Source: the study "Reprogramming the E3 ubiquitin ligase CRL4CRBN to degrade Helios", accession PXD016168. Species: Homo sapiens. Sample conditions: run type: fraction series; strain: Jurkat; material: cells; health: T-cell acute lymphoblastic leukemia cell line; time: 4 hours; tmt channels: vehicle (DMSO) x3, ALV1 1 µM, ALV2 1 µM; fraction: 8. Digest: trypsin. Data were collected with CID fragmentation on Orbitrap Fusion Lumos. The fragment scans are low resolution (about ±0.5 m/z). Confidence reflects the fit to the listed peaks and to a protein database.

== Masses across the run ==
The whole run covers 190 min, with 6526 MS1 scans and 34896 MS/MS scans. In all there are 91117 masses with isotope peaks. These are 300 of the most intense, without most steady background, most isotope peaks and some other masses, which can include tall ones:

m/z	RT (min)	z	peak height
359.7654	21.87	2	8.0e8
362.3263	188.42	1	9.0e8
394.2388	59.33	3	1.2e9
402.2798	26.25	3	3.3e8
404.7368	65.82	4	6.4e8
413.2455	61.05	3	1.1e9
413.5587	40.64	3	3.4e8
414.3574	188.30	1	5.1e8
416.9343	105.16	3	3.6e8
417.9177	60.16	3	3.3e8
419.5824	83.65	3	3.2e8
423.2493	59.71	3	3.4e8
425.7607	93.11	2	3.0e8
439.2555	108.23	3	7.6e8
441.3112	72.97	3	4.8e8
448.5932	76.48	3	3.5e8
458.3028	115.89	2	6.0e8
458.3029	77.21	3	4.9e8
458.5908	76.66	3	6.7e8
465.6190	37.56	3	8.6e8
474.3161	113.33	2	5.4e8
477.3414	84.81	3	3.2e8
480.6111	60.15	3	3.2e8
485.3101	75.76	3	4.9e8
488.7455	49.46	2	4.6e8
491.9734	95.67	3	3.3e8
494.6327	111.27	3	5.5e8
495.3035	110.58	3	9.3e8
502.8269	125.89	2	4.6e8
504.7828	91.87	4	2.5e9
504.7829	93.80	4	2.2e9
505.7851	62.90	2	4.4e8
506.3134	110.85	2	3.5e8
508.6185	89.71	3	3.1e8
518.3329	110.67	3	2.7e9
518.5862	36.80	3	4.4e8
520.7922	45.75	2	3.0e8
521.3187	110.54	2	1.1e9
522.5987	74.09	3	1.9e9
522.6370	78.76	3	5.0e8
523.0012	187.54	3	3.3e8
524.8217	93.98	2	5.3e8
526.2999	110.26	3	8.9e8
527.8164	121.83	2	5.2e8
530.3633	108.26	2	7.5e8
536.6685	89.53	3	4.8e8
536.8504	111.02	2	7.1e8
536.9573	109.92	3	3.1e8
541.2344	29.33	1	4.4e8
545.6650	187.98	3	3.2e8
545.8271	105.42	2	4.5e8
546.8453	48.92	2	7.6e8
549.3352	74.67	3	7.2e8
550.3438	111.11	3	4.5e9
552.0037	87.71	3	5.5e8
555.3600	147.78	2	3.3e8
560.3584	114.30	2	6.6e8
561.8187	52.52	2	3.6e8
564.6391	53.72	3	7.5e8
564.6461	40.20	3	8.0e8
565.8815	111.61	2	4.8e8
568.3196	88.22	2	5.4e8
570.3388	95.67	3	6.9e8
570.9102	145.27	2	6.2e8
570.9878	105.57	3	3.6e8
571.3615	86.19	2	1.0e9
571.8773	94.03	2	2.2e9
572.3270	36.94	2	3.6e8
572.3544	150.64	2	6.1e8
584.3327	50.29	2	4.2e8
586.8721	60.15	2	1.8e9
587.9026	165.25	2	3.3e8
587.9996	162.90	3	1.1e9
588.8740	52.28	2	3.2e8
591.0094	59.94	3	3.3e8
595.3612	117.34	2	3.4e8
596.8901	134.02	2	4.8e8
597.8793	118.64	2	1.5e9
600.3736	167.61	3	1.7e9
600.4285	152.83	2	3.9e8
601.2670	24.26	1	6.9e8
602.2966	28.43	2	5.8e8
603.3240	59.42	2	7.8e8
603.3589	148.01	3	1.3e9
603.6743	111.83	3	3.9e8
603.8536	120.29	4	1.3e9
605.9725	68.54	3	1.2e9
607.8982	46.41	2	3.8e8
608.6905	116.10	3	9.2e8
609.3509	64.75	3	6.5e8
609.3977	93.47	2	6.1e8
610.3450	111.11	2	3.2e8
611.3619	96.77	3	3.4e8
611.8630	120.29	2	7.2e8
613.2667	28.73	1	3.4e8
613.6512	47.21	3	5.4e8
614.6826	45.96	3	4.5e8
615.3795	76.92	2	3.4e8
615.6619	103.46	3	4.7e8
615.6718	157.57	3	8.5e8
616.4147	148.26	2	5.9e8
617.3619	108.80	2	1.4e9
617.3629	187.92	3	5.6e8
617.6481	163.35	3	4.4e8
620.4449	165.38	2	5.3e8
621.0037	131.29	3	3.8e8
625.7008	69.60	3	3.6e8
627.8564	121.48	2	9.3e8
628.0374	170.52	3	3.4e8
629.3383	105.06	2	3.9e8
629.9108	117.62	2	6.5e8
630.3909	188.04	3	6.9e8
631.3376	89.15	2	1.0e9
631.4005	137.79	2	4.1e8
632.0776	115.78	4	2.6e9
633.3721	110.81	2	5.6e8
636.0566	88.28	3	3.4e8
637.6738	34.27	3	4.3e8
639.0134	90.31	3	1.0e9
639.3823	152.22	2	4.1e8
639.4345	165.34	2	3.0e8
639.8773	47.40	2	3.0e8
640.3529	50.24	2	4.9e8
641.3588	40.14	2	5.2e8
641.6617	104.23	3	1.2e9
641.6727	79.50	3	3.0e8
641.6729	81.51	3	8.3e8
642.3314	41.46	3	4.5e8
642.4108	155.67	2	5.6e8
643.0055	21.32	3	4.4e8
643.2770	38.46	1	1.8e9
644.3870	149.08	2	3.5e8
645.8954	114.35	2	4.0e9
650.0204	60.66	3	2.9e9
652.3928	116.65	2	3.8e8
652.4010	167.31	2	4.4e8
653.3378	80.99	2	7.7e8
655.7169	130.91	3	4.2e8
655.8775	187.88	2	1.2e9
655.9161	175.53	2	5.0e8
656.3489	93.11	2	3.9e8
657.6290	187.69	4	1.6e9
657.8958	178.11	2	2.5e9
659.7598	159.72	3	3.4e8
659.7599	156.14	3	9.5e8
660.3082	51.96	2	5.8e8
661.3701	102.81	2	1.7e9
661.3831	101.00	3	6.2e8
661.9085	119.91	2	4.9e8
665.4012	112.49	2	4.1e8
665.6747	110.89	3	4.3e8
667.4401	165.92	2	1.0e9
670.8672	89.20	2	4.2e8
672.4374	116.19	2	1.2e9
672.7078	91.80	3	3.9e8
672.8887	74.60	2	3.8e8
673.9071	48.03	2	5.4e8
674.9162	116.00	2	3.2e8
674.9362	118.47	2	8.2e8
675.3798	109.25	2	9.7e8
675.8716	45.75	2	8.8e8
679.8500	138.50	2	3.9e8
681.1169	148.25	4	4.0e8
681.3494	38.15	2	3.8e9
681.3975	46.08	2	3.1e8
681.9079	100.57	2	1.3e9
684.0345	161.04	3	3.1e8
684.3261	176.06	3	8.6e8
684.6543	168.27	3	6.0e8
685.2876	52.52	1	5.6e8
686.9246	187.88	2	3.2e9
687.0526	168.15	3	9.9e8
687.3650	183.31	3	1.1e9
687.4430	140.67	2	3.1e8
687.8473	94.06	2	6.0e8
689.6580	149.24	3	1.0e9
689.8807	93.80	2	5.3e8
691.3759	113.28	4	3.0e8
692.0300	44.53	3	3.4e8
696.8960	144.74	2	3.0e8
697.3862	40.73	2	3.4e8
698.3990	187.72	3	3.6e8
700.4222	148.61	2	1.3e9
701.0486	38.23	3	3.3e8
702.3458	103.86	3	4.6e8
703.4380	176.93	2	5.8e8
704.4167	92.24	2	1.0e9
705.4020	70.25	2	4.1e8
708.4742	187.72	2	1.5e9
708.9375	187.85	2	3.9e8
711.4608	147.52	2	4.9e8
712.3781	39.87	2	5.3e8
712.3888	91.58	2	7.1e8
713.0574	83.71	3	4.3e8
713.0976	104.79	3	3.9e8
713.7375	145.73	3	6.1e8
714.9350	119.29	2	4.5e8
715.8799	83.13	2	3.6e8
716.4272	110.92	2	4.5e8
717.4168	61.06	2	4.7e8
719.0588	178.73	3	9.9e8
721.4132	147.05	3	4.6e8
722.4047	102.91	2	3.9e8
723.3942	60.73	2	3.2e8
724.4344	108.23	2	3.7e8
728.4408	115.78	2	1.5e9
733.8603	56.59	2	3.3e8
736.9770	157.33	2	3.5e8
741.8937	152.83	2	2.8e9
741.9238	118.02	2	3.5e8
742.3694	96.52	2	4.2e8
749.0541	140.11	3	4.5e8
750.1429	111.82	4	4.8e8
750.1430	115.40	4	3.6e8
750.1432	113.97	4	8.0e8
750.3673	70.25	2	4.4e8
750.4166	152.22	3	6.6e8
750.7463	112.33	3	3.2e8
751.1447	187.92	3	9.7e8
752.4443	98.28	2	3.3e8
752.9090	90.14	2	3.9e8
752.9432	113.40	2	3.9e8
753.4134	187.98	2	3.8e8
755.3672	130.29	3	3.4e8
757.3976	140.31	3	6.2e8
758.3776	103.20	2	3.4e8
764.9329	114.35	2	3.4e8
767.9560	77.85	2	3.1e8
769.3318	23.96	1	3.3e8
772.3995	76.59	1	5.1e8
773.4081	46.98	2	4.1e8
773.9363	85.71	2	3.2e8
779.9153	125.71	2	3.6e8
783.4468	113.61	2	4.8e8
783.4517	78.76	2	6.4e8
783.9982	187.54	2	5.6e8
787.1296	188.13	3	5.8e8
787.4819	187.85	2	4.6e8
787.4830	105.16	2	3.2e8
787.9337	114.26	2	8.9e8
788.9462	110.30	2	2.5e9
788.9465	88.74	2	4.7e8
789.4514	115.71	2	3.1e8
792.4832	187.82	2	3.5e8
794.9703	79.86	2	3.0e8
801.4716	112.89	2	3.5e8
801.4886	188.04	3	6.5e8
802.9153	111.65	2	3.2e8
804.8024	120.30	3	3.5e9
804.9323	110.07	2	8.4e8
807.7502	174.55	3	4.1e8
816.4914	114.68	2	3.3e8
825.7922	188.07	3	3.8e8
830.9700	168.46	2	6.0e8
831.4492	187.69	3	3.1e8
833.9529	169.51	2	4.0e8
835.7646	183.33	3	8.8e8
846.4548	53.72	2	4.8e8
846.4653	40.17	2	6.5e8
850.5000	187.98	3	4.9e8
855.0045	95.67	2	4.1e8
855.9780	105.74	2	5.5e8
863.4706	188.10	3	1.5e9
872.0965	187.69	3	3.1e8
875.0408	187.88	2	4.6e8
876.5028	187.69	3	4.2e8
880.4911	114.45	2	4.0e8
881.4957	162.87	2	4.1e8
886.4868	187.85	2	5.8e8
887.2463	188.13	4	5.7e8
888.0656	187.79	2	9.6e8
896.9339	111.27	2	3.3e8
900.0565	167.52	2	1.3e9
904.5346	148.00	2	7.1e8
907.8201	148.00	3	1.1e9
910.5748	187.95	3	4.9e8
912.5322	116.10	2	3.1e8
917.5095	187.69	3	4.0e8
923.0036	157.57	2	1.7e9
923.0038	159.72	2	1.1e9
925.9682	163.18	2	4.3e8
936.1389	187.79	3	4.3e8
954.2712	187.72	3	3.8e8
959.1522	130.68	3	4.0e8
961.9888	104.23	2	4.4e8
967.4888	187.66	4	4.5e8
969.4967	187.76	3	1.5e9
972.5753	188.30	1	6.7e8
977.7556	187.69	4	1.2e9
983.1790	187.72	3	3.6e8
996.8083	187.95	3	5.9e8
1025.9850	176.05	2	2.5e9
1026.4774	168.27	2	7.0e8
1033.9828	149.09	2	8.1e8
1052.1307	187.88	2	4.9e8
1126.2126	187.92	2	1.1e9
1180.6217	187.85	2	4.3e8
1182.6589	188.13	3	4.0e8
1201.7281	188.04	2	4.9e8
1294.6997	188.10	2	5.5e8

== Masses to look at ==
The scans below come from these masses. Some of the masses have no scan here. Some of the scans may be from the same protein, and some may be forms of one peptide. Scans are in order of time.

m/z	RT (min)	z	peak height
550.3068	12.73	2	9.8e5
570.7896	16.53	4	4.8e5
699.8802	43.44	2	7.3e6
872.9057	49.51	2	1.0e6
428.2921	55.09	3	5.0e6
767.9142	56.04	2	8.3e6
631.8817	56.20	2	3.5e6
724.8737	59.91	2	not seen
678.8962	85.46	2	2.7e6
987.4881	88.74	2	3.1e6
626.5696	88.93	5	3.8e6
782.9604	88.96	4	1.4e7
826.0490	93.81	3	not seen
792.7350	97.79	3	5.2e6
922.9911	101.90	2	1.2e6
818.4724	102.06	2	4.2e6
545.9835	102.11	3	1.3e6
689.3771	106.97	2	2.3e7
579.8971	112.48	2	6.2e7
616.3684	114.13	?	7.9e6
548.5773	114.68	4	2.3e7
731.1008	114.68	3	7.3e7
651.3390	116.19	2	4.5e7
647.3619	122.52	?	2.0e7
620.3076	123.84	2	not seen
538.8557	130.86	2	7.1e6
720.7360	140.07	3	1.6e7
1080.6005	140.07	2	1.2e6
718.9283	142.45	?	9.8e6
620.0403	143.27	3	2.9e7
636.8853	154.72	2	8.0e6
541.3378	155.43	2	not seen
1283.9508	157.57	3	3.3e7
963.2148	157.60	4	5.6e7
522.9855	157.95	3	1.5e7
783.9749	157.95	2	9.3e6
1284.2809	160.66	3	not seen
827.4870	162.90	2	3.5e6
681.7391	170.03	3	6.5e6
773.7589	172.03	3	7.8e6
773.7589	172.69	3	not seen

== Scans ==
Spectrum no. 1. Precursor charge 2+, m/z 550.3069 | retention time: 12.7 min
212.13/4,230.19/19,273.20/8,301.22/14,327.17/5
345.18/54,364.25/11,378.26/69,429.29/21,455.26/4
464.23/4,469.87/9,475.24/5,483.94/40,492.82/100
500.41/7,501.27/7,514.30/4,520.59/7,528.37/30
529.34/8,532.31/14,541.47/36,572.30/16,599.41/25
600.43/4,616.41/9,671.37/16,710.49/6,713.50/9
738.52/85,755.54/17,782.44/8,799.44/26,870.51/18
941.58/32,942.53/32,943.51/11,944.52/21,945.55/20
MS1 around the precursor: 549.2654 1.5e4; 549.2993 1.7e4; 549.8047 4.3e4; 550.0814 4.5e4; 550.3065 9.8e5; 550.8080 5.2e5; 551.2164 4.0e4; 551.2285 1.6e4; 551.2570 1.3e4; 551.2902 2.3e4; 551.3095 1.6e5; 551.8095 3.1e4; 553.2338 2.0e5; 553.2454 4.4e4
Peak identities: 738.52 b5-NH3, 378.26 b5++, 345.18 y4, 483.94 b8++, 541.47 parent-H2O++, 528.37 b3, 799.44 y8, 599.41 b4, 429.29 b2, 230.19 y3-H2O, 755.54 b5, 671.37 y7, 572.30 y6, 301.22 b1, 529.34 b3 isotope, 782.44 y8-NH3, 273.20 a1, 501.27 y5, 500.41 a3, 327.17 y4-H2O, 455.26 b7++, 600.43 b4 isotope
Likeliest peptide: (tmt)-AQVARPGGD [99%]
Protein: Adenosine 5'-monophosphoramidase HINT1 (HINT1, P49773)

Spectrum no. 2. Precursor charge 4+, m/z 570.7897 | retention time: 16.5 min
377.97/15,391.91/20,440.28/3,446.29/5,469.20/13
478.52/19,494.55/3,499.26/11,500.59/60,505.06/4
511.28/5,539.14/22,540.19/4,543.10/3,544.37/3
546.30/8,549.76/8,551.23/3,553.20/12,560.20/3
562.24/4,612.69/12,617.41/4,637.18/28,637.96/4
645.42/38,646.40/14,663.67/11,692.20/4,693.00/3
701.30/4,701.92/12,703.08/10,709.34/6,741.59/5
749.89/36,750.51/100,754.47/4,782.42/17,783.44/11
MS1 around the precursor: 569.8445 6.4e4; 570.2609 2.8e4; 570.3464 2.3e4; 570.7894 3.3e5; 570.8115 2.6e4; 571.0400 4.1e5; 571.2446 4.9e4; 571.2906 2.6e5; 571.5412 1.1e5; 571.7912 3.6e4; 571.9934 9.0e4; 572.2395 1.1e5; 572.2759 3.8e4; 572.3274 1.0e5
Peak identities: 500.59 y14+++, 645.42 b5, 749.89 y14++, 637.18 y12++, 391.91 b6++, 478.52 y9++, 782.42 b6, 646.40 b5 isotope, 612.69 y18+++, 499.26 b3-H2O, 783.44 b6 isotope, 663.67 b11++, 446.29 b2
Likeliest peptide: (tmt)-SEAGAHPEGMEGATRPGLQR [90%]
Protein: S-geranylgeranyl-glutathione receptor P2RY8 (P2RY8, Q86VZ1)

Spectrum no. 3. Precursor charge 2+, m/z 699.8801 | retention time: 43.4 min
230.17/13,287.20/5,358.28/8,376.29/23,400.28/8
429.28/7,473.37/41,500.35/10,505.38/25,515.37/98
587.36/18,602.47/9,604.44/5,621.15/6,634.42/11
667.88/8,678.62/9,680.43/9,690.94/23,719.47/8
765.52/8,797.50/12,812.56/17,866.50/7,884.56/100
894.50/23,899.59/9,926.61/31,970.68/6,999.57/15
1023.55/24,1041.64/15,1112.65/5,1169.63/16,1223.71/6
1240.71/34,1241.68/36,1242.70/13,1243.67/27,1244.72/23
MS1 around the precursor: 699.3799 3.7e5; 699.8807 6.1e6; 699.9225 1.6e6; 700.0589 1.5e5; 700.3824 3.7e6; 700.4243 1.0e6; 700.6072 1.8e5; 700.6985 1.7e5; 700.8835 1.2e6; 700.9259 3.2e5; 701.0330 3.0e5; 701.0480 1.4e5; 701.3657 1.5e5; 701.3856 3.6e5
Peak identities: 884.56 y5, 515.37 b3, 505.38 y2, 1023.55 b7, 690.94 parent-H2O++, 894.50 b6, 376.29 y1, 999.57 y6, 797.50 y4, 634.42 y3, 500.35 y6++, 602.47 b4, 765.52 b5, 400.28 b2, 358.28 y1-H2O, 1112.65 y7, 287.20 b1
Likeliest peptide: (tmt)-GLDSYEEK(tmt) [99%]
Protein: Centrosomal AT-AC splicing factor (CENATAC, Q86UT8)

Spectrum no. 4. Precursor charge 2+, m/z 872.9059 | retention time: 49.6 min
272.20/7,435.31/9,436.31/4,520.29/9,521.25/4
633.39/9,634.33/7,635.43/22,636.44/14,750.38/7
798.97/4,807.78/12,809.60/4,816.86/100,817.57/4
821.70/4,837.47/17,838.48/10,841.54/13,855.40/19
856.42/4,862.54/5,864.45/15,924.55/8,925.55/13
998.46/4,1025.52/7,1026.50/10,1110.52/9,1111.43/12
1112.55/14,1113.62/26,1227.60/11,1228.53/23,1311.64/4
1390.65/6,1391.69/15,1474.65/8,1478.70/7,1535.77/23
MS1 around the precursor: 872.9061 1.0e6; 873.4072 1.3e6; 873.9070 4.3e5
Peak identities: 635.43 y5, 837.47 y7, 1112.55 y10, 1227.60 y11, 838.48 y7 isotope, 1110.52 b11, 633.39 b6, 435.31 y3, 924.55 y8, 750.38 y6, 1025.52 y9, 272.20 y2, 1390.65 y12
Likeliest peptide: LPGSYDSTSSDSLYPR [99%]
Protein: Linker for activation of T-cells family member 1 (LAT, O43561)

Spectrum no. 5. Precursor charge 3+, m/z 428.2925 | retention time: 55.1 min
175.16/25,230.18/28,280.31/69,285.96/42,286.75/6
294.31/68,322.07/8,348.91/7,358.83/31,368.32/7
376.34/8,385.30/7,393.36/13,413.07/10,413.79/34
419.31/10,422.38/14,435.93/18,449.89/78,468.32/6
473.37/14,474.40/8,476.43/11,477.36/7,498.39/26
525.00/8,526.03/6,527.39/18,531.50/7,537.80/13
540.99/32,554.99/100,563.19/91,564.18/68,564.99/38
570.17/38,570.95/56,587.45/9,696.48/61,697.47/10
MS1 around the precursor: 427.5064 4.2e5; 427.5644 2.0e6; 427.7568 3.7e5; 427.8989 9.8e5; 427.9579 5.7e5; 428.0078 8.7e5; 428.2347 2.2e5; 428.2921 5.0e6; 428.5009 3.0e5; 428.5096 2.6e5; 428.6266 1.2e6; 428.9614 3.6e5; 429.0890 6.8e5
Peak identities: 554.99 b6++, 449.89 b4++, 294.31 b1++, 696.48 y6, 498.39 y4 or b5++, 175.16 y1, 422.38 parent-H2O+++, 393.36 b3++, 697.47 y6 isotope, 587.45 b1, 385.30 y3, 368.32 y3-NH3, 348.91 y6++
Likeliest peptide: (tmt)-K(tmt)PTLPLR [95%]
Protein: C-Maf-inducing protein (CMIP, Q8IY22) (or a close relative)

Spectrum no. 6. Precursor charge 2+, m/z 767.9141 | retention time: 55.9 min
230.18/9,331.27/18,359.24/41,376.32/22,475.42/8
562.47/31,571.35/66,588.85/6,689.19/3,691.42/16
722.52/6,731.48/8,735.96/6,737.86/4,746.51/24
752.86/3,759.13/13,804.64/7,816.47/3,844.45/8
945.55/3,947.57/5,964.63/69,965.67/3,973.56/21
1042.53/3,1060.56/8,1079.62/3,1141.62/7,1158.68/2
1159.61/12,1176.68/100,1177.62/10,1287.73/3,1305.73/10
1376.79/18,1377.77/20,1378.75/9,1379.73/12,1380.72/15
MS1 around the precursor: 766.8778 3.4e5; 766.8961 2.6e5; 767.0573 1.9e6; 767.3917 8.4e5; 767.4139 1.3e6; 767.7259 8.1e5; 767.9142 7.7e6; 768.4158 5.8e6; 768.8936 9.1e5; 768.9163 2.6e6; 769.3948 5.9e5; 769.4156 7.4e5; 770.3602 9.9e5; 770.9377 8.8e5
Peak identities: 1176.68 y8, 964.63 y6, 571.35 b3, 359.24 b1, 562.47 y3, 376.32 y1, 973.56 b6, 331.27 a1, 691.42 y4, 759.13 parent-H2O++, 1159.61 b8, 1177.62 y8 isotope, 475.42 y2, 1060.56 b7, 844.45 b5, 731.48 b4, 804.64 y5, 1141.62 b8-H2O, 588.85 y8++, 947.57 y6-NH3, 965.67 y6 isotope, 1042.53 b7-H2O, 816.47 a5, 945.55 a6, 1079.62 y7, 1158.68 y8-H2O
Likeliest peptide: (tmt)-EPDC(cam)LESVK(tmt) [99%]
Protein: Protein timeless homolog (TIMELESS, Q9UNS1)

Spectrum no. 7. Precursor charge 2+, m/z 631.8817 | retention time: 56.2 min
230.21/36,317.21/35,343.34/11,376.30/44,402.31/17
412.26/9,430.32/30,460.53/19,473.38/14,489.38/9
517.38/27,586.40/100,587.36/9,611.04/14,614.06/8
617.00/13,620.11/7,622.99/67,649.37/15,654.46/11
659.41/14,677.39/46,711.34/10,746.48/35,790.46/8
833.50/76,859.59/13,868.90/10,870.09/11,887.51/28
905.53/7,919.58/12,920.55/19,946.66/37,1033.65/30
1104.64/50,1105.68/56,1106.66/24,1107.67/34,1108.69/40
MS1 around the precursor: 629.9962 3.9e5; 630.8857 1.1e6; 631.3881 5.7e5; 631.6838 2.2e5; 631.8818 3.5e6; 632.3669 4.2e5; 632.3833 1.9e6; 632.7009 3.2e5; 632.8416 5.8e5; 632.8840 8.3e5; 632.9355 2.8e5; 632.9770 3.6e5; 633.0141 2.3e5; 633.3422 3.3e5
Peak identities: 586.40 y3, 833.50 y5, 622.99 parent-H2O++, 677.39 b4, 376.30 y1, 946.66 y6, 317.21 b1, 746.48 y4, 430.32 b2, 887.51 b6, 517.38 b3, 402.31 a2, 649.37 a4, 659.41 b4-H2O, 412.26 b2-H2O, 587.36 y3 isotope, 489.38 y2 or a3
Likeliest peptide: (tmt)-SISC(cam)PLK(tmt) [99%]
Protein: G patch domain-containing protein 2 (GPATCH2, Q9NW75)

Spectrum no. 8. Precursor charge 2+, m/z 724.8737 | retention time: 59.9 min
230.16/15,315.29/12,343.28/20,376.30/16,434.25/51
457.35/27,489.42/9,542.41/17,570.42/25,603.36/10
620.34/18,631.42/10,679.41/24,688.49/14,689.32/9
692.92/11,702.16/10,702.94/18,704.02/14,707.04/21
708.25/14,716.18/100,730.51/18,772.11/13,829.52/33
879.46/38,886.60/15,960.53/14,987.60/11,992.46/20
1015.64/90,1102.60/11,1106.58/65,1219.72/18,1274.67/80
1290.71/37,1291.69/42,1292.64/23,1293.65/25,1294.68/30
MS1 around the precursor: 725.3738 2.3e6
Peak identities: 716.18 parent-H2O++, 1015.64 b7, 1274.67 b10, 1106.58 y10, 434.25 y4, 879.46 y8, 829.52 b5, 457.35 b2, 570.42 b3, 343.28 b1, 992.46 y9, 730.51 b4, 620.34 y6, 542.41 a3, 886.60 b6, 315.29 a1, 987.60 a7, 1102.60 b8, 603.36 y6-NH3
Likeliest peptide: (tmt)-LNIC(cam)VGESGDR [99%]
Protein: Large ribosomal subunit protein uL5 (RPL11, P62913)

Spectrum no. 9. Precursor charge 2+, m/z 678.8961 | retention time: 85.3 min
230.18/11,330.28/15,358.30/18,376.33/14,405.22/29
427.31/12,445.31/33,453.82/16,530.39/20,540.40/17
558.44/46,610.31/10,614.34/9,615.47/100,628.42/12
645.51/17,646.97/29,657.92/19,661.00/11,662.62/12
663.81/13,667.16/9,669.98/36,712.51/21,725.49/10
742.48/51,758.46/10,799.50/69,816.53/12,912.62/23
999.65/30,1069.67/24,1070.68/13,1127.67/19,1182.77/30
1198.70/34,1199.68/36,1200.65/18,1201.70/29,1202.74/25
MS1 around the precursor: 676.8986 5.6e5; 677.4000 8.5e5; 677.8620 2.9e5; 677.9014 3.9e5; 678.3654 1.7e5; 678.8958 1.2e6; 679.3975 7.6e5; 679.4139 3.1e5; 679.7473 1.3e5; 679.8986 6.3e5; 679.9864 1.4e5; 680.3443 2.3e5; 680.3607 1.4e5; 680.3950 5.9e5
Peak identities: 615.47 b5, 799.50 y7, 742.48 y6, 558.44 b4, 669.98 parent-H2O++, 445.31 b3, 1182.77 b10, 999.65 y9, 1069.67 b9, 912.62 y8, 712.51 b6, 530.39 a4 or y4-H2O, 358.30 b2, 540.40 b4-H2O, 645.51 y5, 330.28 a2, 1070.68 y10, 628.42 y5-NH3, 427.31 b3-H2O, 725.49 y6-NH3
Likeliest peptide: (tmt)-GASLGPPPYLR [99%]
Protein: Autism susceptibility gene 2 protein (AUTS2, Q8WXX7)

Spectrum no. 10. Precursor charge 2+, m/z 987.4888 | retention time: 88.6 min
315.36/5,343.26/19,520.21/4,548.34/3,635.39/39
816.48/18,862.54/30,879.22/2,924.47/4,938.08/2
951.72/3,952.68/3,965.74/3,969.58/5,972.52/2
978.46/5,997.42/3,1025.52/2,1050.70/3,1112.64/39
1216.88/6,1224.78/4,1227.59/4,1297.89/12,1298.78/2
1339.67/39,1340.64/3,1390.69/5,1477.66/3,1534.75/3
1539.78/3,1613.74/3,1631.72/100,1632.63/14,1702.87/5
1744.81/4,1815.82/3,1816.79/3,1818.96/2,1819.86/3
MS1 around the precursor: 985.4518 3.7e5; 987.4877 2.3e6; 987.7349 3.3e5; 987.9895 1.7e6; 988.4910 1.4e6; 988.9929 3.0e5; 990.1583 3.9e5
Relative to scan 4, the neutral mass is about 229.17 Da heavier. Shared peaks include that scan's y5, y8, y9, y10, y11 and y12. Shifted by that mass: scan 4's b6 to 862.54, b11 to 1339.67.
Peak identities: 1631.72 y15, 635.39 y5, 1339.67 b11, 1112.64 y10, 862.54 b6, 343.26 b1, 816.48 y15++, 1632.63 y15 isotope, 1702.87 b14, 1390.69 y12, 315.36 a1, 978.46 parent-H2O++, 1227.59 y11, 924.47 y8, 1224.78 b10, 1613.74 y15-H2O, 1050.70 b8, 1534.75 y14, 1477.66 y13, 1539.78 b13, 1340.64 b11 isotope, 548.34 y4, 1025.52 y9
Likeliest peptide: (tmt)-LPGSYDSTSSDSLYPR [99%]
Protein: Linker for activation of T-cells family member 1 (LAT, O43561)

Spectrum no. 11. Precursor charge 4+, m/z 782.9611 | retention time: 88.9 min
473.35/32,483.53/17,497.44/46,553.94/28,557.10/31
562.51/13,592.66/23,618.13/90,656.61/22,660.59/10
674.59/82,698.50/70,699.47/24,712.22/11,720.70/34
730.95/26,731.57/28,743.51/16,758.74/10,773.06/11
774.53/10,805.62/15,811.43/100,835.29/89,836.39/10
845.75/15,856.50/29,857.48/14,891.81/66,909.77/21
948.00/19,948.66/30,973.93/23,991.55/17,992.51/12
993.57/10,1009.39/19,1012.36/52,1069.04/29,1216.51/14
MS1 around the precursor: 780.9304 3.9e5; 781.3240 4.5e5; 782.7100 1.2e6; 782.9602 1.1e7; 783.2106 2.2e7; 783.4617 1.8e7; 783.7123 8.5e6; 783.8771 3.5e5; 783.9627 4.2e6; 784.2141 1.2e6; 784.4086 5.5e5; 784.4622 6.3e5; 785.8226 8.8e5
Peak identities: 811.43 b17+++, 618.13 b8++, 835.29 y11++, 674.59 b9++, 698.50 y4, 891.81 y12++, 1012.36 y14++, 497.44 b6++, 720.70 y9++, 473.35 y2, 557.10 y6++ or y11+++, 1069.04 y15++, 856.50 b5, 553.94 b7++, 730.95 b10++, 699.47 y4 isotope, 973.93 b14++, 592.66 y7++, 656.61 y8++, 909.77 b13++, 1009.39 b15++, 948.00 y13++, 743.51 b4, 845.75 b12++, 1216.51 b17++, 857.48 b5 isotope, 758.74 y16+++
Likeliest peptide: (tmt)-QQEQLHLQLLTQQQAGK(tmt)PQPK(tmt) [99%]
Protein: Forkhead box protein P4 (FOXP4, Q8IVH2)

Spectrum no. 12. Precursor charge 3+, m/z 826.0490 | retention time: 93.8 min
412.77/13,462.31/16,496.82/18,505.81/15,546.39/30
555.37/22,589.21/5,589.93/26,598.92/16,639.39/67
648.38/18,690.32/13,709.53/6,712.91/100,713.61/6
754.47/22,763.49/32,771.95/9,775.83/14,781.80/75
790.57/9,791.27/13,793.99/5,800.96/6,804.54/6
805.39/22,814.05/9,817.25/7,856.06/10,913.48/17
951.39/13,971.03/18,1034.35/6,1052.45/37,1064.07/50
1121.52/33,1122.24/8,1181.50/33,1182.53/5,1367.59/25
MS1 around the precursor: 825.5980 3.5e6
Peak identities: 712.91 b12++, 639.39 b11-H2O++, 1064.07 b18++, 1052.45 y9, 1181.50 y10, 1121.52 b19++, 763.49 b13++, 589.93 b10-H2O++, 1367.59 y12, 754.47 b13-H2O++, 805.39 y7-H2O, 971.03 b17++, 648.38 b11++, 913.48 b16++, 598.92 b10++, 462.31 b7++, 505.81 b8++, 951.39 y8, 412.77 b6++, 856.06 b15++, 1034.35 y9-H2O, 709.53 b5, 1182.53 y10 isotope
Likeliest peptide: (tmt)-SVVGHDVSVSVETQGDDWDTD [99%]
Protein: Hematopoietic lineage cell-specific protein (HCLS1, P14317)

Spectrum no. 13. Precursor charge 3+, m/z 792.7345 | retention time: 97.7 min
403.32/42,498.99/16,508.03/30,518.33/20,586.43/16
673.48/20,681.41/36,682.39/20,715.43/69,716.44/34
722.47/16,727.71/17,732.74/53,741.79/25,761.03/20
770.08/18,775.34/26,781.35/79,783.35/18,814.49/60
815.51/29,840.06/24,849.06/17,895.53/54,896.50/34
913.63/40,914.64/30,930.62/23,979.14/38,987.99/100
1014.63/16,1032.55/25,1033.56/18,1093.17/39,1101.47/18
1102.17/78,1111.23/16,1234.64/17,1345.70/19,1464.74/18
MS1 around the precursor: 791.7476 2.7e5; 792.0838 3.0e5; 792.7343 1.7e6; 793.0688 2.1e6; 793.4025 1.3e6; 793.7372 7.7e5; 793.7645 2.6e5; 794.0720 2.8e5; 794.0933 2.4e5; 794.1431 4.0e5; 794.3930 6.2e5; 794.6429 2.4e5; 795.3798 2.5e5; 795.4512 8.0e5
Peak identities: 715.43 b5, 814.49 b6, 895.53 y7, 732.74 y12++, 403.32 y3, 913.63 b7, 681.41 y5, 896.50 y7 isotope, 716.44 b5 isotope, 914.64 b7 isotope, 508.03 b8++ or y8-H2O++, 815.51 b6 isotope, 741.79 b12++, 1032.55 y8, 682.39 y5 isotope, 518.33 y4, 1345.70 y11-NH3, 1033.56 y8 isotope, 1101.47 b18++, 1464.74 b12-NH3, 1014.63 b8, 586.43 b4
Likeliest peptide: (tmt)-EAGVEVVTENSHTLYDLDR [99%]
Protein: Cryptochrome-2 (CRY2, Q49AN0)

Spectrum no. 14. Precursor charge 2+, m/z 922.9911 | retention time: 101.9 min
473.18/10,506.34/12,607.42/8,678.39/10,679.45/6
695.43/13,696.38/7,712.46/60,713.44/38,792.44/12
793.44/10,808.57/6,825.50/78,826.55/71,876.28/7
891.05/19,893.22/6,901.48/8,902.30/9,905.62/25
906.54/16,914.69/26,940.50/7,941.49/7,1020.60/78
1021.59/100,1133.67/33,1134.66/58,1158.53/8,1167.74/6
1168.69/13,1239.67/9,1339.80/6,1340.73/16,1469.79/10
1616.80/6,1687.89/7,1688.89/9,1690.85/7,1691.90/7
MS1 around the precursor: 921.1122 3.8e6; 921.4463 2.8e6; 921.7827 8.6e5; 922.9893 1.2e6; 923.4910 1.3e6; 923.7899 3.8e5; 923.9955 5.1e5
Peak identities: 825.50 y8, 1020.60 b7, 712.46 y7, 1133.67 b8, 905.62 b6, 906.54 b6 isotope, 695.43 y7-NH3, 792.44 b5, 506.34 b2, 678.39 b4, 607.42 b3, 940.50 y9, 696.38 y7-NH3 isotope, 1339.80 y13, 808.57 y8-NH3, 1167.74 y11
Likeliest peptide: (tmt)-FETANLDIPPANASR [99%]
Protein: RNA-binding protein 12 (RBM12, Q9NTZ6)

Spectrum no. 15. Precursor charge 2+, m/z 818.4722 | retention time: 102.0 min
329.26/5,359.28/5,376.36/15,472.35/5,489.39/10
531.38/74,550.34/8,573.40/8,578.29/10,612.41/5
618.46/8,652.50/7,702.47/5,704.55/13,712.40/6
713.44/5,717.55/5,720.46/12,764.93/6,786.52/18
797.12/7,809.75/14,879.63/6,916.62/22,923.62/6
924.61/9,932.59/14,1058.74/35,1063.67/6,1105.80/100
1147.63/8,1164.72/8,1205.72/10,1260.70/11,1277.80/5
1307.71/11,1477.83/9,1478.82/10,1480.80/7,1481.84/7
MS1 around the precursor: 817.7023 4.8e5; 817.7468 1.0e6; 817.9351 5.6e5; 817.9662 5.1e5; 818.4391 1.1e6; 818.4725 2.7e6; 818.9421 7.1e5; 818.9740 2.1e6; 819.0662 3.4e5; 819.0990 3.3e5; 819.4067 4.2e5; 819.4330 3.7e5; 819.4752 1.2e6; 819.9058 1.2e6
Peak identities: 916.62 y6, 376.36 y1, 809.75 parent-H2O++, 932.59 b6, 704.55 y4, 720.46 b4, 1260.70 b9, 1164.72 y8, 1147.63 y8-NH3, 573.40 b3, 1063.67 y7, 1277.80 y9, 702.47 b4-H2O, 472.35 b2
Likeliest peptide: (tmt)-EITFPDQTVK(tmt) [99%]
Protein: Centrosomal P4.1-associated protein (CPAP, Q9HC77)

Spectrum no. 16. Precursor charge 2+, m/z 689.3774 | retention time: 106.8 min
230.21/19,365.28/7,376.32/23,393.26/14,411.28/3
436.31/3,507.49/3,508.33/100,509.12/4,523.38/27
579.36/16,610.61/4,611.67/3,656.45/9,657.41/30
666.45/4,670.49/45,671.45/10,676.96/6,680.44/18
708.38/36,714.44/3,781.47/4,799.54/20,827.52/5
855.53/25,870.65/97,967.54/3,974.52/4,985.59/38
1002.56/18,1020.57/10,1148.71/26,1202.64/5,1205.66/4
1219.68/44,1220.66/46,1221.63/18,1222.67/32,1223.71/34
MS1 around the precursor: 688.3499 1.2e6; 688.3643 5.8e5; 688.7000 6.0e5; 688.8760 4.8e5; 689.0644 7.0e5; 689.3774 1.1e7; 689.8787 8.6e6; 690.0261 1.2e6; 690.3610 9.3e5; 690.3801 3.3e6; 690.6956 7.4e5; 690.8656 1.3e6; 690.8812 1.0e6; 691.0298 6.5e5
Peak identities: 508.33 b2, 870.65 y5, 670.49 y3, 985.59 y6, 708.38 b4, 523.38 y2, 855.53 b5, 376.32 y1, 799.54 y4, 1002.56 b6, 579.36 b3, 393.26 b1, 671.45 y3 isotope, 365.28 a1, 827.52 a5, 781.47 y4-H2O, 974.52 a6, 967.54 y6-H2O
Likeliest peptide: (tmt)-YDAEFFK(tmt) [99%]
Protein: NBAS subunit of NRZ tethering complex (NBAS, A2RRP1)

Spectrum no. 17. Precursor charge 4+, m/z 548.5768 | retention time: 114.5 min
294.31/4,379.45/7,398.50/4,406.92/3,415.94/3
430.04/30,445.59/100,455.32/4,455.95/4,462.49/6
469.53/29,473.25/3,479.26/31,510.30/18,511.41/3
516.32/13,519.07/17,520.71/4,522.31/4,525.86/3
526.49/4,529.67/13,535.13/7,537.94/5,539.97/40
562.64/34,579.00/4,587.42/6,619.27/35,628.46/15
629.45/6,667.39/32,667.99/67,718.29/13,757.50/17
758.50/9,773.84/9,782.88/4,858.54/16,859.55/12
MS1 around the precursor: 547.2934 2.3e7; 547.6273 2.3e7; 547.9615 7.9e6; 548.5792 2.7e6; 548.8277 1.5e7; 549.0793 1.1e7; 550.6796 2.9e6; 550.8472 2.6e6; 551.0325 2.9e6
Peak identities: 445.59 y10+++, 619.27 y9++, 562.64 y8++, 667.39 y10++, 479.26 y11+++, 757.50 b5, 519.07 y7++, 858.54 b6, 628.46 b4, 718.29 y11++, 516.32 y12-H2O+++ or y12-NH3+++, 758.50 b5 isotope, 587.42 y3, 462.49 y6++, 629.45 b4 isotope, 294.31 y3++, 525.86 b8-H2O++
Likeliest peptide: (tmt)-VLSVETPLSIQAHPNK(tmt) [99%]
Protein: Mannose-6-phosphate isomerase (MPI, P34949)

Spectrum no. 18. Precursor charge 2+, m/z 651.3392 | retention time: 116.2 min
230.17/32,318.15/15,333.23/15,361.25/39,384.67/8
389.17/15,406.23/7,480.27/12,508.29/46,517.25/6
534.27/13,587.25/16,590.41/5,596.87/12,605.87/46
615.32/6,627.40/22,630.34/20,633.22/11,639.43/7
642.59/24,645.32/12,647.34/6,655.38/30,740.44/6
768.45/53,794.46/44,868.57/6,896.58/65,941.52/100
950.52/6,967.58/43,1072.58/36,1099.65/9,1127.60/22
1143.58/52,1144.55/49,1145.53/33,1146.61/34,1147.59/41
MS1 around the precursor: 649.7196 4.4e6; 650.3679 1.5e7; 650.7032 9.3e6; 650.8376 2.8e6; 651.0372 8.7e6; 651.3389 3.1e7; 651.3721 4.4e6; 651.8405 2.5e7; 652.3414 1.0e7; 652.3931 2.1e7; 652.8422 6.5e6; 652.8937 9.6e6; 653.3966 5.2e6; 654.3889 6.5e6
Peak identities: 941.52 y7, 896.58 b5, 768.45 b4, 508.29 b2, 794.46 y6, 967.58 b6, 361.25 b1, 655.38 b3, 642.59 parent-H2O++, 1127.60 b7, 627.40 a3, 630.34 y5-NH3, 318.15 y2-NH3, 389.17 y3-NH3, 333.23 a1, 534.27 y4, 480.27 a2, 1099.65 a7, 406.23 y3, 868.57 a5, 647.34 y5, 740.44 a4, 517.25 y4-NH3, 950.52 b6-NH3
Likeliest peptide: (tmt)-MFFIQAC(cam)R [99%]
Protein: Caspase-2 (CASP2, P42575)

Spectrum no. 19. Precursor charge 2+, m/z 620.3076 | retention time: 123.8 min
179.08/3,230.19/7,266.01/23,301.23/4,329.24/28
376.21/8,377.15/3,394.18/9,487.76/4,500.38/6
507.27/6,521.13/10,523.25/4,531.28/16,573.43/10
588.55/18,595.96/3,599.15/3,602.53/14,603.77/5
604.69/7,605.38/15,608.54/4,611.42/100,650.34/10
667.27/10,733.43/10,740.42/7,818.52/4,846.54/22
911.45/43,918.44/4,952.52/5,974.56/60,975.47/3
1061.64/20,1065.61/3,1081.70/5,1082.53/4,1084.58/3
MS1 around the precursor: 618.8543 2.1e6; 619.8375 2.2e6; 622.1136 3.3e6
Peak identities: 611.42 parent-H2O++, 974.56 b6, 911.45 y7, 329.24 b1, 266.01 y2, 846.54 b5, 1061.64 b7, 733.43 b4, 667.27 y5, 573.43 b3, 650.34 y5-NH3, 394.18 y3, 376.21 y3-H2O, 507.27 y4, 301.23 a1, 818.52 a5, 179.08 y1, 975.47 b6 isotope
Likeliest peptide: (tmt)-VPFC(cam)LQSC(cam) [99%]
Protein: Glutaminase kidney isoform, mitochondrial (GLS, O94925)

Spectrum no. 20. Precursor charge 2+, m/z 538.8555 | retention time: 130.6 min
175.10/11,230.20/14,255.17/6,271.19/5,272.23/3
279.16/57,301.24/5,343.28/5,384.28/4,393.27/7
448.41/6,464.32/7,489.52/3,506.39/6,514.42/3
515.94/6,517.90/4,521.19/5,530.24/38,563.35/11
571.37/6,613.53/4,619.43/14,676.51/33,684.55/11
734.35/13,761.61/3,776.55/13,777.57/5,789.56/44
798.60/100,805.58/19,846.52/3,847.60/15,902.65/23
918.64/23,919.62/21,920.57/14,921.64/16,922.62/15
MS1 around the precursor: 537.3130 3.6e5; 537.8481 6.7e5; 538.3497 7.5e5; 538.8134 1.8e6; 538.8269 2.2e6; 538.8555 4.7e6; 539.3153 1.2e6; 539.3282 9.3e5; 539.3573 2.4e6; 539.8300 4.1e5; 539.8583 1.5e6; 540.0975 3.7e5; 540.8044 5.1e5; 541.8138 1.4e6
Peak identities: 789.56 b5, 530.24 parent-H2O++, 676.51 b4, 902.65 b6, 776.55 y6, 175.10 y1, 563.35 b3, 464.32 b2, 777.57 y6 isotope, 271.19 y2-NH3, 301.24 b1, 613.53 y5, 384.28 y3-NH3, 514.42 y4, 761.61 a5
Likeliest peptide: (tmt)-AYVLLLR [99%]
Protein: Protein timeless homolog (TIMELESS, Q9UNS1)

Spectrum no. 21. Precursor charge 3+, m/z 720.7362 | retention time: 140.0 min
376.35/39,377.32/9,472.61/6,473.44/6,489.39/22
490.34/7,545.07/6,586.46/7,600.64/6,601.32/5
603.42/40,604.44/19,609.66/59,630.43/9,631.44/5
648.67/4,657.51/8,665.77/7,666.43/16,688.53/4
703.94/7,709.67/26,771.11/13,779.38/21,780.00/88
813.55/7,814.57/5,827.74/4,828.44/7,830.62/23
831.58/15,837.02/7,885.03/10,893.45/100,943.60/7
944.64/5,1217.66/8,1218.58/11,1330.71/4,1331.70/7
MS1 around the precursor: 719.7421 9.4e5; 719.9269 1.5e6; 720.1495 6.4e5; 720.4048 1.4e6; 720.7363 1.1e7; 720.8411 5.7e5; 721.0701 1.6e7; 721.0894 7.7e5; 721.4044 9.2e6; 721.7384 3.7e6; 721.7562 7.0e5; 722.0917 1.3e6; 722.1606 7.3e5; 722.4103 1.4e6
Peak identities: 893.45 b14++, 609.66 b9++, 603.42 y3, 376.35 y1, 830.62 y5, 489.39 y2, 779.38 b12++, 604.44 y3 isotope, 831.58 y5 isotope, 630.43 b4, 377.32 y1 isotope, 1217.66 b9, 586.46 y3-NH3, 490.34 y2 isotope, 943.60 y6, 545.07 b8++, 631.44 b4 isotope, 1330.71 b10
Likeliest peptide: (tmt)-SSLIDDNNEINLNIK(tmt) [90%]
Protein: Serine/threonine-protein kinase 33 (STK33, Q9BYT3)

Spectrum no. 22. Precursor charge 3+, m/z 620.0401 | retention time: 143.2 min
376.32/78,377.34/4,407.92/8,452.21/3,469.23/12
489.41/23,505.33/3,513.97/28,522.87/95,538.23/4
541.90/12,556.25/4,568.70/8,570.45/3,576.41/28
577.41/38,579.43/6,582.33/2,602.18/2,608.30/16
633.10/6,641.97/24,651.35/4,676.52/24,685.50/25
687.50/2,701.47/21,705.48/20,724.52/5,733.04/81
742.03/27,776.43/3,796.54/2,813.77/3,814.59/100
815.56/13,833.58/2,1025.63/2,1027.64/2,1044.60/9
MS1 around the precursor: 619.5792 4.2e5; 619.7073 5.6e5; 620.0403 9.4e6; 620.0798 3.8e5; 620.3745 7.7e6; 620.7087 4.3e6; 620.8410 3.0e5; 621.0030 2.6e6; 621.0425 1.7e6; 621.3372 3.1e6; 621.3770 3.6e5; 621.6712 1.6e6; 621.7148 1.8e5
Peak identities: 814.59 b6, 522.87 y8++, 733.04 b13-H2O++, 376.32 y1, 577.41 b10++, 576.41 y3, 742.03 b13++, 685.50 b12++, 641.97 b11++, 676.52 b12-H2O++, 489.41 y2, 701.47 b5, 705.48 y4, 541.90 b9++, 1044.60 y8, 579.43 y9++, 377.34 y1 isotope, 776.43 y5, 796.54 b6-H2O, 1027.64 y8-NH3, 1025.63 b8, 687.50 y4-H2O, 833.58 y6
Likeliest peptide: (tmt)-LASSILPNGAESLK(tmt) [99%]
Protein: Protein timeless homolog (TIMELESS, Q9UNS1)

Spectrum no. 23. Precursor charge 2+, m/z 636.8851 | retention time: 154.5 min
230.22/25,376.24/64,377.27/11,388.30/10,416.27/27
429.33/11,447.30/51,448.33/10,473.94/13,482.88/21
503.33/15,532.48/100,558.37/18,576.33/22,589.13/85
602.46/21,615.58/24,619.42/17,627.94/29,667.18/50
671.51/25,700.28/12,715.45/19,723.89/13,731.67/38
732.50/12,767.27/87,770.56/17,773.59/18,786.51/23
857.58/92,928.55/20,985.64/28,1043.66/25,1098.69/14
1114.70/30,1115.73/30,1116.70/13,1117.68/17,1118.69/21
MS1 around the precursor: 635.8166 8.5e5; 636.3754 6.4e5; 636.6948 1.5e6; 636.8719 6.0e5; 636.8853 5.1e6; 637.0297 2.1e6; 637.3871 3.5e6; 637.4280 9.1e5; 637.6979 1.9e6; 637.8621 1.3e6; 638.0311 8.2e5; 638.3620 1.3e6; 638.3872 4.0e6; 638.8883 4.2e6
Peak identities: 857.58 y9, 627.94 parent-H2O++, 985.64 b8, 416.27 y4 or b1, 671.51 y7, 786.51 b5, 602.46 b3, 928.55 b7, 715.45 b4, 558.37 y6, 770.56 y8, 503.33 b2, 1098.69 b9, 429.33 y9++, 388.30 a1
Likeliest peptide: (tmt)-WSVLAAAGLR [99%]
Protein: Leucine-rich repeat and WD repeat-containing protein 1 (LRWD1, Q9UFC0)

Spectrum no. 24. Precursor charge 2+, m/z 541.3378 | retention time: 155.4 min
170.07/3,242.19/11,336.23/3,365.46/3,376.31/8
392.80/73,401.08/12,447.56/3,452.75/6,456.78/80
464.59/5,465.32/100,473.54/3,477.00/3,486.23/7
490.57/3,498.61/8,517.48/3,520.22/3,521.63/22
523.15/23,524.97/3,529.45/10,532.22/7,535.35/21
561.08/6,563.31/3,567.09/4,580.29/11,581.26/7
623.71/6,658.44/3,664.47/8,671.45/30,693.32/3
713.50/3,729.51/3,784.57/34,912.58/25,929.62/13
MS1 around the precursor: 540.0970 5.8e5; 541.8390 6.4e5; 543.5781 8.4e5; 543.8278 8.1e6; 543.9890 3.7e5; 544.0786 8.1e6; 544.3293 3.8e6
Peak identities: no ion series assigned
Likeliest peptide: unassigned

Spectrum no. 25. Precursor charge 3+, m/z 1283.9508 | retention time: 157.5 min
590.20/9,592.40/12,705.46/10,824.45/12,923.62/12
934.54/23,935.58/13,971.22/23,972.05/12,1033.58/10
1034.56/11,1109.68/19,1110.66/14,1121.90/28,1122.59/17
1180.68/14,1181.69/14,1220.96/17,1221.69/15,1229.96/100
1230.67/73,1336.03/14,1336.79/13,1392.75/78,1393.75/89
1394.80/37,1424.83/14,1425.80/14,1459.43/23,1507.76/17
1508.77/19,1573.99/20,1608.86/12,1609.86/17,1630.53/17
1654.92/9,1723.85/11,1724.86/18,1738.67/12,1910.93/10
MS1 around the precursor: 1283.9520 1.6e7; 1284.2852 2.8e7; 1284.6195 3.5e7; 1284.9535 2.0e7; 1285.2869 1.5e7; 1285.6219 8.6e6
Peak identities: 1229.96 b21++, 1392.75 y10, 1121.90 b19++, 971.22 b17++, 934.54 y6, 1109.68 b9, 1507.76 y11, 1425.80 b12 isotope, 1180.68 y8, 1110.66 b9 isotope, 1424.83 b12, 1336.03 b23++, 935.58 y6 isotope, 923.62 b7, 824.45 b6, 592.40 y3, 1608.86 y12, 1723.85 y13, 705.46 y4, 1033.58 y7
Likeliest peptide: (tmt)-SVVGHDVSVSVETQGDDWDTDPDFVNDISEK(tmt) [90%]
Protein: Hematopoietic lineage cell-specific protein (HCLS1, P14317)

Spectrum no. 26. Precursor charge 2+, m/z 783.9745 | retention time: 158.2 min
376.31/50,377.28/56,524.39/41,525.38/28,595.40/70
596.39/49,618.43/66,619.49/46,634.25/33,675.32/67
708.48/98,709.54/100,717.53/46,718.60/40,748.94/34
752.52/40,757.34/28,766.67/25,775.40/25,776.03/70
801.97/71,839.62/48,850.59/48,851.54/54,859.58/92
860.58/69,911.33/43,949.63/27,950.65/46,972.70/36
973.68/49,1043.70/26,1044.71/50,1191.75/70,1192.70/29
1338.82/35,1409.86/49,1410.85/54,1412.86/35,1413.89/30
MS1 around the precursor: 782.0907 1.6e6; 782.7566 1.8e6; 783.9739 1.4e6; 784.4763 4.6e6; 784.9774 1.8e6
Peak identities: 708.48 b4, 859.58 y6, 1191.75 b9, 595.40 b3, 618.43 y3, 377.28 b1, 376.31 y1, 850.59 b6, 717.53 y4, 524.39 b2, 972.70 y7, 1192.70 b9 isotope, 949.63 b7, 1043.70 y8
Likeliest peptide: (tmt)-FFALAAVNQK(tmt) [99%]
Protein: Protein timeless homolog (TIMELESS, Q9UNS1)

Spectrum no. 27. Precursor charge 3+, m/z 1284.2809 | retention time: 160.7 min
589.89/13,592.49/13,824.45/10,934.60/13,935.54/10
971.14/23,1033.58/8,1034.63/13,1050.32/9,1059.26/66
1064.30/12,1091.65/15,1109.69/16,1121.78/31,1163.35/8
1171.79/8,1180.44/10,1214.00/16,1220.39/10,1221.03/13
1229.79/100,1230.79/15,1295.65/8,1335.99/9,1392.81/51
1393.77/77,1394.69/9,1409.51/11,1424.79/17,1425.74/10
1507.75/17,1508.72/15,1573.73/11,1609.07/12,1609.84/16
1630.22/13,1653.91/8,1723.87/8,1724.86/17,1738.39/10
Peak identities: 1229.79 b21++, 1392.81 y10, 1121.78 b19++, 1424.79 b12, 1507.75 y11, 1214.00 y19++, 1109.69 b9, 1091.65 b9-H2O, 1508.72 y11 isotope, 592.49 y3, 934.60 y6, 1221.03 b21-H2O++, 1630.22 b28++, 1573.73 b27++, 1738.39 b30++, 1425.74 b12 isotope, 824.45 b6, 935.54 y6 isotope, 1335.99 b23++, 1295.65 y9 or b11, 1033.58 y7, 1723.87 y13
Likeliest peptide: (tmt)-SVVGHDVSVSVETQ(deam)GDDWDTDPDFVNDISEK(tmt) [50%] / (tmt)-SVVGHDVSVSVETQGDDWDTDPDFVN(deam)DISEK(tmt) [10%]
Protein: Hematopoietic lineage cell-specific protein (HCLS1, P14317), if the peptide is right

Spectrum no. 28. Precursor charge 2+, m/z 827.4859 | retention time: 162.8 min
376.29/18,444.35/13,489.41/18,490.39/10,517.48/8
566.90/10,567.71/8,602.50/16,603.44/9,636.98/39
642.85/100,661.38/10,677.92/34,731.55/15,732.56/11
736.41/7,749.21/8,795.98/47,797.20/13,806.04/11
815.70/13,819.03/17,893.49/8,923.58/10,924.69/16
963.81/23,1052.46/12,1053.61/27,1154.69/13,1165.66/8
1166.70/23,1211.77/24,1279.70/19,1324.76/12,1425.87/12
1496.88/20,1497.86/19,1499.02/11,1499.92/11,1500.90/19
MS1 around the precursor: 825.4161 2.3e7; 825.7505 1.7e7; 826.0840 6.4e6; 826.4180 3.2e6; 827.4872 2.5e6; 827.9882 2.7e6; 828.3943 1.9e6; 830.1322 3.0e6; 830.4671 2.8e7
Peak identities: 376.29 y1, 489.41 y2, 602.50 y3, 731.55 y4, 444.35 b2, 1052.46 b7, 923.58 b6, 661.38 b4, 1165.66 b8
Likeliest peptide: (tmt)-TLGC(cam)YVEILK(tmt) [99%]
Protein: C-Maf-inducing protein (CMIP, Q8IY22)

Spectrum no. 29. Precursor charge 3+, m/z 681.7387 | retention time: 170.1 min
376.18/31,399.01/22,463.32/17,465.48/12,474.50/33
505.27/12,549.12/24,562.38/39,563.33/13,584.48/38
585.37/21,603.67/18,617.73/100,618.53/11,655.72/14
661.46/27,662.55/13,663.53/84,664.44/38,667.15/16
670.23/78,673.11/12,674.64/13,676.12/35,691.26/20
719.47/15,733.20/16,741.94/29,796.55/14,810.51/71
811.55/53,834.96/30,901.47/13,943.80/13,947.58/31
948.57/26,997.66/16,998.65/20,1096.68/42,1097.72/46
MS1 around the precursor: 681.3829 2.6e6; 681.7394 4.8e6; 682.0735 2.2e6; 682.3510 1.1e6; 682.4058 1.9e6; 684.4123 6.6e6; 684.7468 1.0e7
Peak identities: 617.73 b10++, 663.53 y4, 810.51 y5, 1096.68 b9, 562.38 y3, 584.48 b4, 664.44 y4 isotope, 676.12 parent-H2O+++, 474.50 y6++, 947.58 y6, 376.18 y1, 834.96 b14++, 549.12 b9++, 399.01 b6++, 691.26 b11++, 997.66 b8, 796.55 b6, 563.33 y3 isotope, 505.27 y2
Likeliest peptide: (tmt)-GLALVLSNVHFTGEK(tmt) [99%]
Protein: Caspase-2 (CASP2, P42575)

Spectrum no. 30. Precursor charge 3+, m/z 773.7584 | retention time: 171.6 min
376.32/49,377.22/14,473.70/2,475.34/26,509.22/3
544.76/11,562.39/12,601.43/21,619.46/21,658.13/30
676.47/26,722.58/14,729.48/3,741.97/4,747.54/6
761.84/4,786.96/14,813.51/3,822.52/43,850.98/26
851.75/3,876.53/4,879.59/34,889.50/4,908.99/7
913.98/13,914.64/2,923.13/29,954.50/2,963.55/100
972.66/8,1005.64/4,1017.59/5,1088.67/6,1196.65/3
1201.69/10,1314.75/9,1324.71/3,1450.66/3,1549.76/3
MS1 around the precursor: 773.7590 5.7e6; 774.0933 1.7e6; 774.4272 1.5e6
Peak identities: 376.32 y1, 822.52 b15++, 879.59 b17++, 658.13 b12++, 923.13 b18++, 850.98 b16++, 676.47 y5, 475.34 y2, 619.46 y4, 601.43 b11++ or y4-H2O, 722.58 b13++, 786.96 b14++, 913.98 b18-H2O++, 562.39 y3, 544.76 b10++, 1201.69 b11, 1314.75 b12, 1088.67 b10, 747.54 y6, 1017.59 b9, 889.50 b7, 876.53 y7, 1005.64 y8, 729.48 y6-H2O, 813.51 b15-H2O++
Likeliest peptide: (tmt)-FPGEGTAGAALLEEAGGSVK(tmt) [99%]
Protein: Lysine-specific demethylase 4B (KDM4B, O94953)

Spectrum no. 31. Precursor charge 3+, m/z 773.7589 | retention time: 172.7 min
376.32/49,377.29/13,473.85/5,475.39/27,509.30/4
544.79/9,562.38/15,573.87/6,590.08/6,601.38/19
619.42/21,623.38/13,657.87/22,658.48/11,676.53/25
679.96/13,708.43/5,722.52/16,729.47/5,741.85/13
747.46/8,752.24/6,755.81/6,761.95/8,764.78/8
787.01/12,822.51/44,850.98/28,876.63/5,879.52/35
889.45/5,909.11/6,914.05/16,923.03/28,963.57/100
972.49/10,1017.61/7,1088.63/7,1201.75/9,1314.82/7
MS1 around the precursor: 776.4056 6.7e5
Same precursor as scan 30. The peaks in common include scan 30's b18++, y1, y2, y3, y4, y5, y6 and y7.
Peak identities: 376.32 y1, 822.51 b15++, 879.52 b17++, 850.98 b16++, 923.03 b18++, 475.39 y2, 676.53 y5, 657.87 b12++, 619.42 y4, 601.38 b11++ or y4-H2O, 914.05 b18-H2O++, 722.52 b13++, 562.38 y3, 787.01 b14++, 972.49 b19++ or y19++, 544.79 b10++, 1201.75 b11, 747.46 y6, 1314.82 b12, 1017.61 b9, 1088.63 b10, 876.63 y7, 729.47 y6-H2O, 473.85 b8++, 889.45 b7, 509.30 b9++
Likeliest peptide: (tmt)-FPGEGTAGAALLEEAGGSVK(tmt) [99%]
Protein: Lysine-specific demethylase 4B (KDM4B, O94953)

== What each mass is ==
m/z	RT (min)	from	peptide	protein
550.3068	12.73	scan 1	(tmt)-AQVARPGGD	HINT1
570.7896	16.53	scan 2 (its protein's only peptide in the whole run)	(tmt)-SEAGAHPEGMEGATRPGLQR	P2RY8 (rests on one peptide)
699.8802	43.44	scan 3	(tmt)-GLDSYEEK(tmt)	CENATAC
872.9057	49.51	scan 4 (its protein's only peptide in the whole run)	LPGSYDSTSSDSLYPR	LAT (rests on one peptide)
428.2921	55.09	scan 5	(tmt)-K(tmt)PTLPLR	CMIP (or a close relative)
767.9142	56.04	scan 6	(tmt)-EPDC(cam)LESVK(tmt)	TIMELESS
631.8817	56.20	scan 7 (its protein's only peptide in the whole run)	(tmt)-SISC(cam)PLK(tmt)	GPATCH2 (rests on one peptide)
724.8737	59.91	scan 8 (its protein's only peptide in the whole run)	(tmt)-LNIC(cam)VGESGDR	RPL11 (rests on one peptide)
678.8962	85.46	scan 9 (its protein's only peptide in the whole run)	(tmt)-GASLGPPPYLR	AUTS2 (rests on one peptide)
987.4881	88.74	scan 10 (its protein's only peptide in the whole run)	(tmt)-LPGSYDSTSSDSLYPR	LAT (rests on one peptide)
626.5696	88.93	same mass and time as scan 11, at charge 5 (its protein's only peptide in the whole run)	(tmt)-QQEQLHLQLLTQQQAGK(tmt)PQPK(tmt)	FOXP4 (rests on one peptide)
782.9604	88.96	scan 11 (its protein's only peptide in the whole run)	(tmt)-QQEQLHLQLLTQQQAGK(tmt)PQPK(tmt)	FOXP4 (rests on one peptide)
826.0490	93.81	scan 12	(tmt)-SVVGHDVSVSVETQGDDWDTD	HCLS1
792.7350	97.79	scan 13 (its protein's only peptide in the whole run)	(tmt)-EAGVEVVTENSHTLYDLDR	CRY2 (rests on one peptide)
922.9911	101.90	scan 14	(tmt)-FETANLDIPPANASR	RBM12
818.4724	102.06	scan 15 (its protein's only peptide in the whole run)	(tmt)-EITFPDQTVK(tmt)	CPAP (rests on one peptide)
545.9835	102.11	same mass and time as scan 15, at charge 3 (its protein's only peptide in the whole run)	(tmt)-EITFPDQTVK(tmt)	CPAP (rests on one peptide)
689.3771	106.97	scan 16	(tmt)-YDAEFFK(tmt)	NBAS
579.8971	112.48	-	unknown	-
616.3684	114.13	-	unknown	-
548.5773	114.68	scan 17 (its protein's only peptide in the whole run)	(tmt)-VLSVETPLSIQAHPNK(tmt)	MPI (rests on one peptide)
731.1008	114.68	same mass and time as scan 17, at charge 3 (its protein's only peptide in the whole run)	(tmt)-VLSVETPLSIQAHPNK(tmt)	MPI (rests on one peptide)
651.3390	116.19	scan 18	(tmt)-MFFIQAC(cam)R	CASP2
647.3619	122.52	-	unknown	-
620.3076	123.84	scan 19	(tmt)-VPFC(cam)LQSC(cam)	GLS
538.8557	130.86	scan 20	(tmt)-AYVLLLR	TIMELESS
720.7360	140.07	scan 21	(tmt)-SSLIDDNNEINLNIK(tmt)	STK33
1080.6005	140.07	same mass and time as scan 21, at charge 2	(tmt)-SSLIDDNNEINLNIK(tmt)	STK33
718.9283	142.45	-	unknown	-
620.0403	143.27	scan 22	(tmt)-LASSILPNGAESLK(tmt)	TIMELESS
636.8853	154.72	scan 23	(tmt)-WSVLAAAGLR	LRWD1
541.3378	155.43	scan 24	unknown	-
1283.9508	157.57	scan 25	(tmt)-SVVGHDVSVSVETQGDDWDTDPDFVNDISEK(tmt)	HCLS1
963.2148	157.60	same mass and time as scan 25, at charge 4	(tmt)-SVVGHDVSVSVETQGDDWDTDPDFVNDISEK(tmt)	HCLS1
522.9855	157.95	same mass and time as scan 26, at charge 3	(tmt)-FFALAAVNQK(tmt)	TIMELESS
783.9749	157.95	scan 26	(tmt)-FFALAAVNQK(tmt)	TIMELESS
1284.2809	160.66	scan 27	(tmt)-SVVGHDVSVSVETQ(deam)GDDWDTDPDFVNDISEK(tmt) (only a guess)	HCLS1, if the peptide is right
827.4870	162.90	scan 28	(tmt)-TLGC(cam)YVEILK(tmt)	CMIP
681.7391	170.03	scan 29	(tmt)-GLALVLSNVHFTGEK(tmt)	CASP2
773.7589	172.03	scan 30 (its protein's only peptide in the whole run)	(tmt)-FPGEGTAGAALLEEAGGSVK(tmt)	KDM4B (rests on one peptide)
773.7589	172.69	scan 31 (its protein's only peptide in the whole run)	(tmt)-FPGEGTAGAALLEEAGGSVK(tmt)	KDM4B (rests on one peptide)

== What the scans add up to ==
- Scans 5 and 28: 2 peptides of C-Maf-inducing protein (CMIP, Q8IY22). These scans cover residues 366-372 and 452-461 of its 773 residues. 1 of the peptides could also come from a close relative.
- Scans 6, 20, 22 and 26: 4 peptides of Protein timeless homolog (TIMELESS, Q9UNS1). These scans cover residues 28-36, 706-712, 777-786 and 951-964 of its 1208 residues.
- Scans 12 and 25: 2 peptides of Hematopoietic lineage cell-specific protein (HCLS1, P14317). These scans cover residues 4-34 of its 486 residues. Scan 27 may belong here too.
- Scans 18 and 29: 2 peptides of Caspase-2 (CASP2, P42575). These scans cover residues 200-214 and 314-321 of its 452 residues.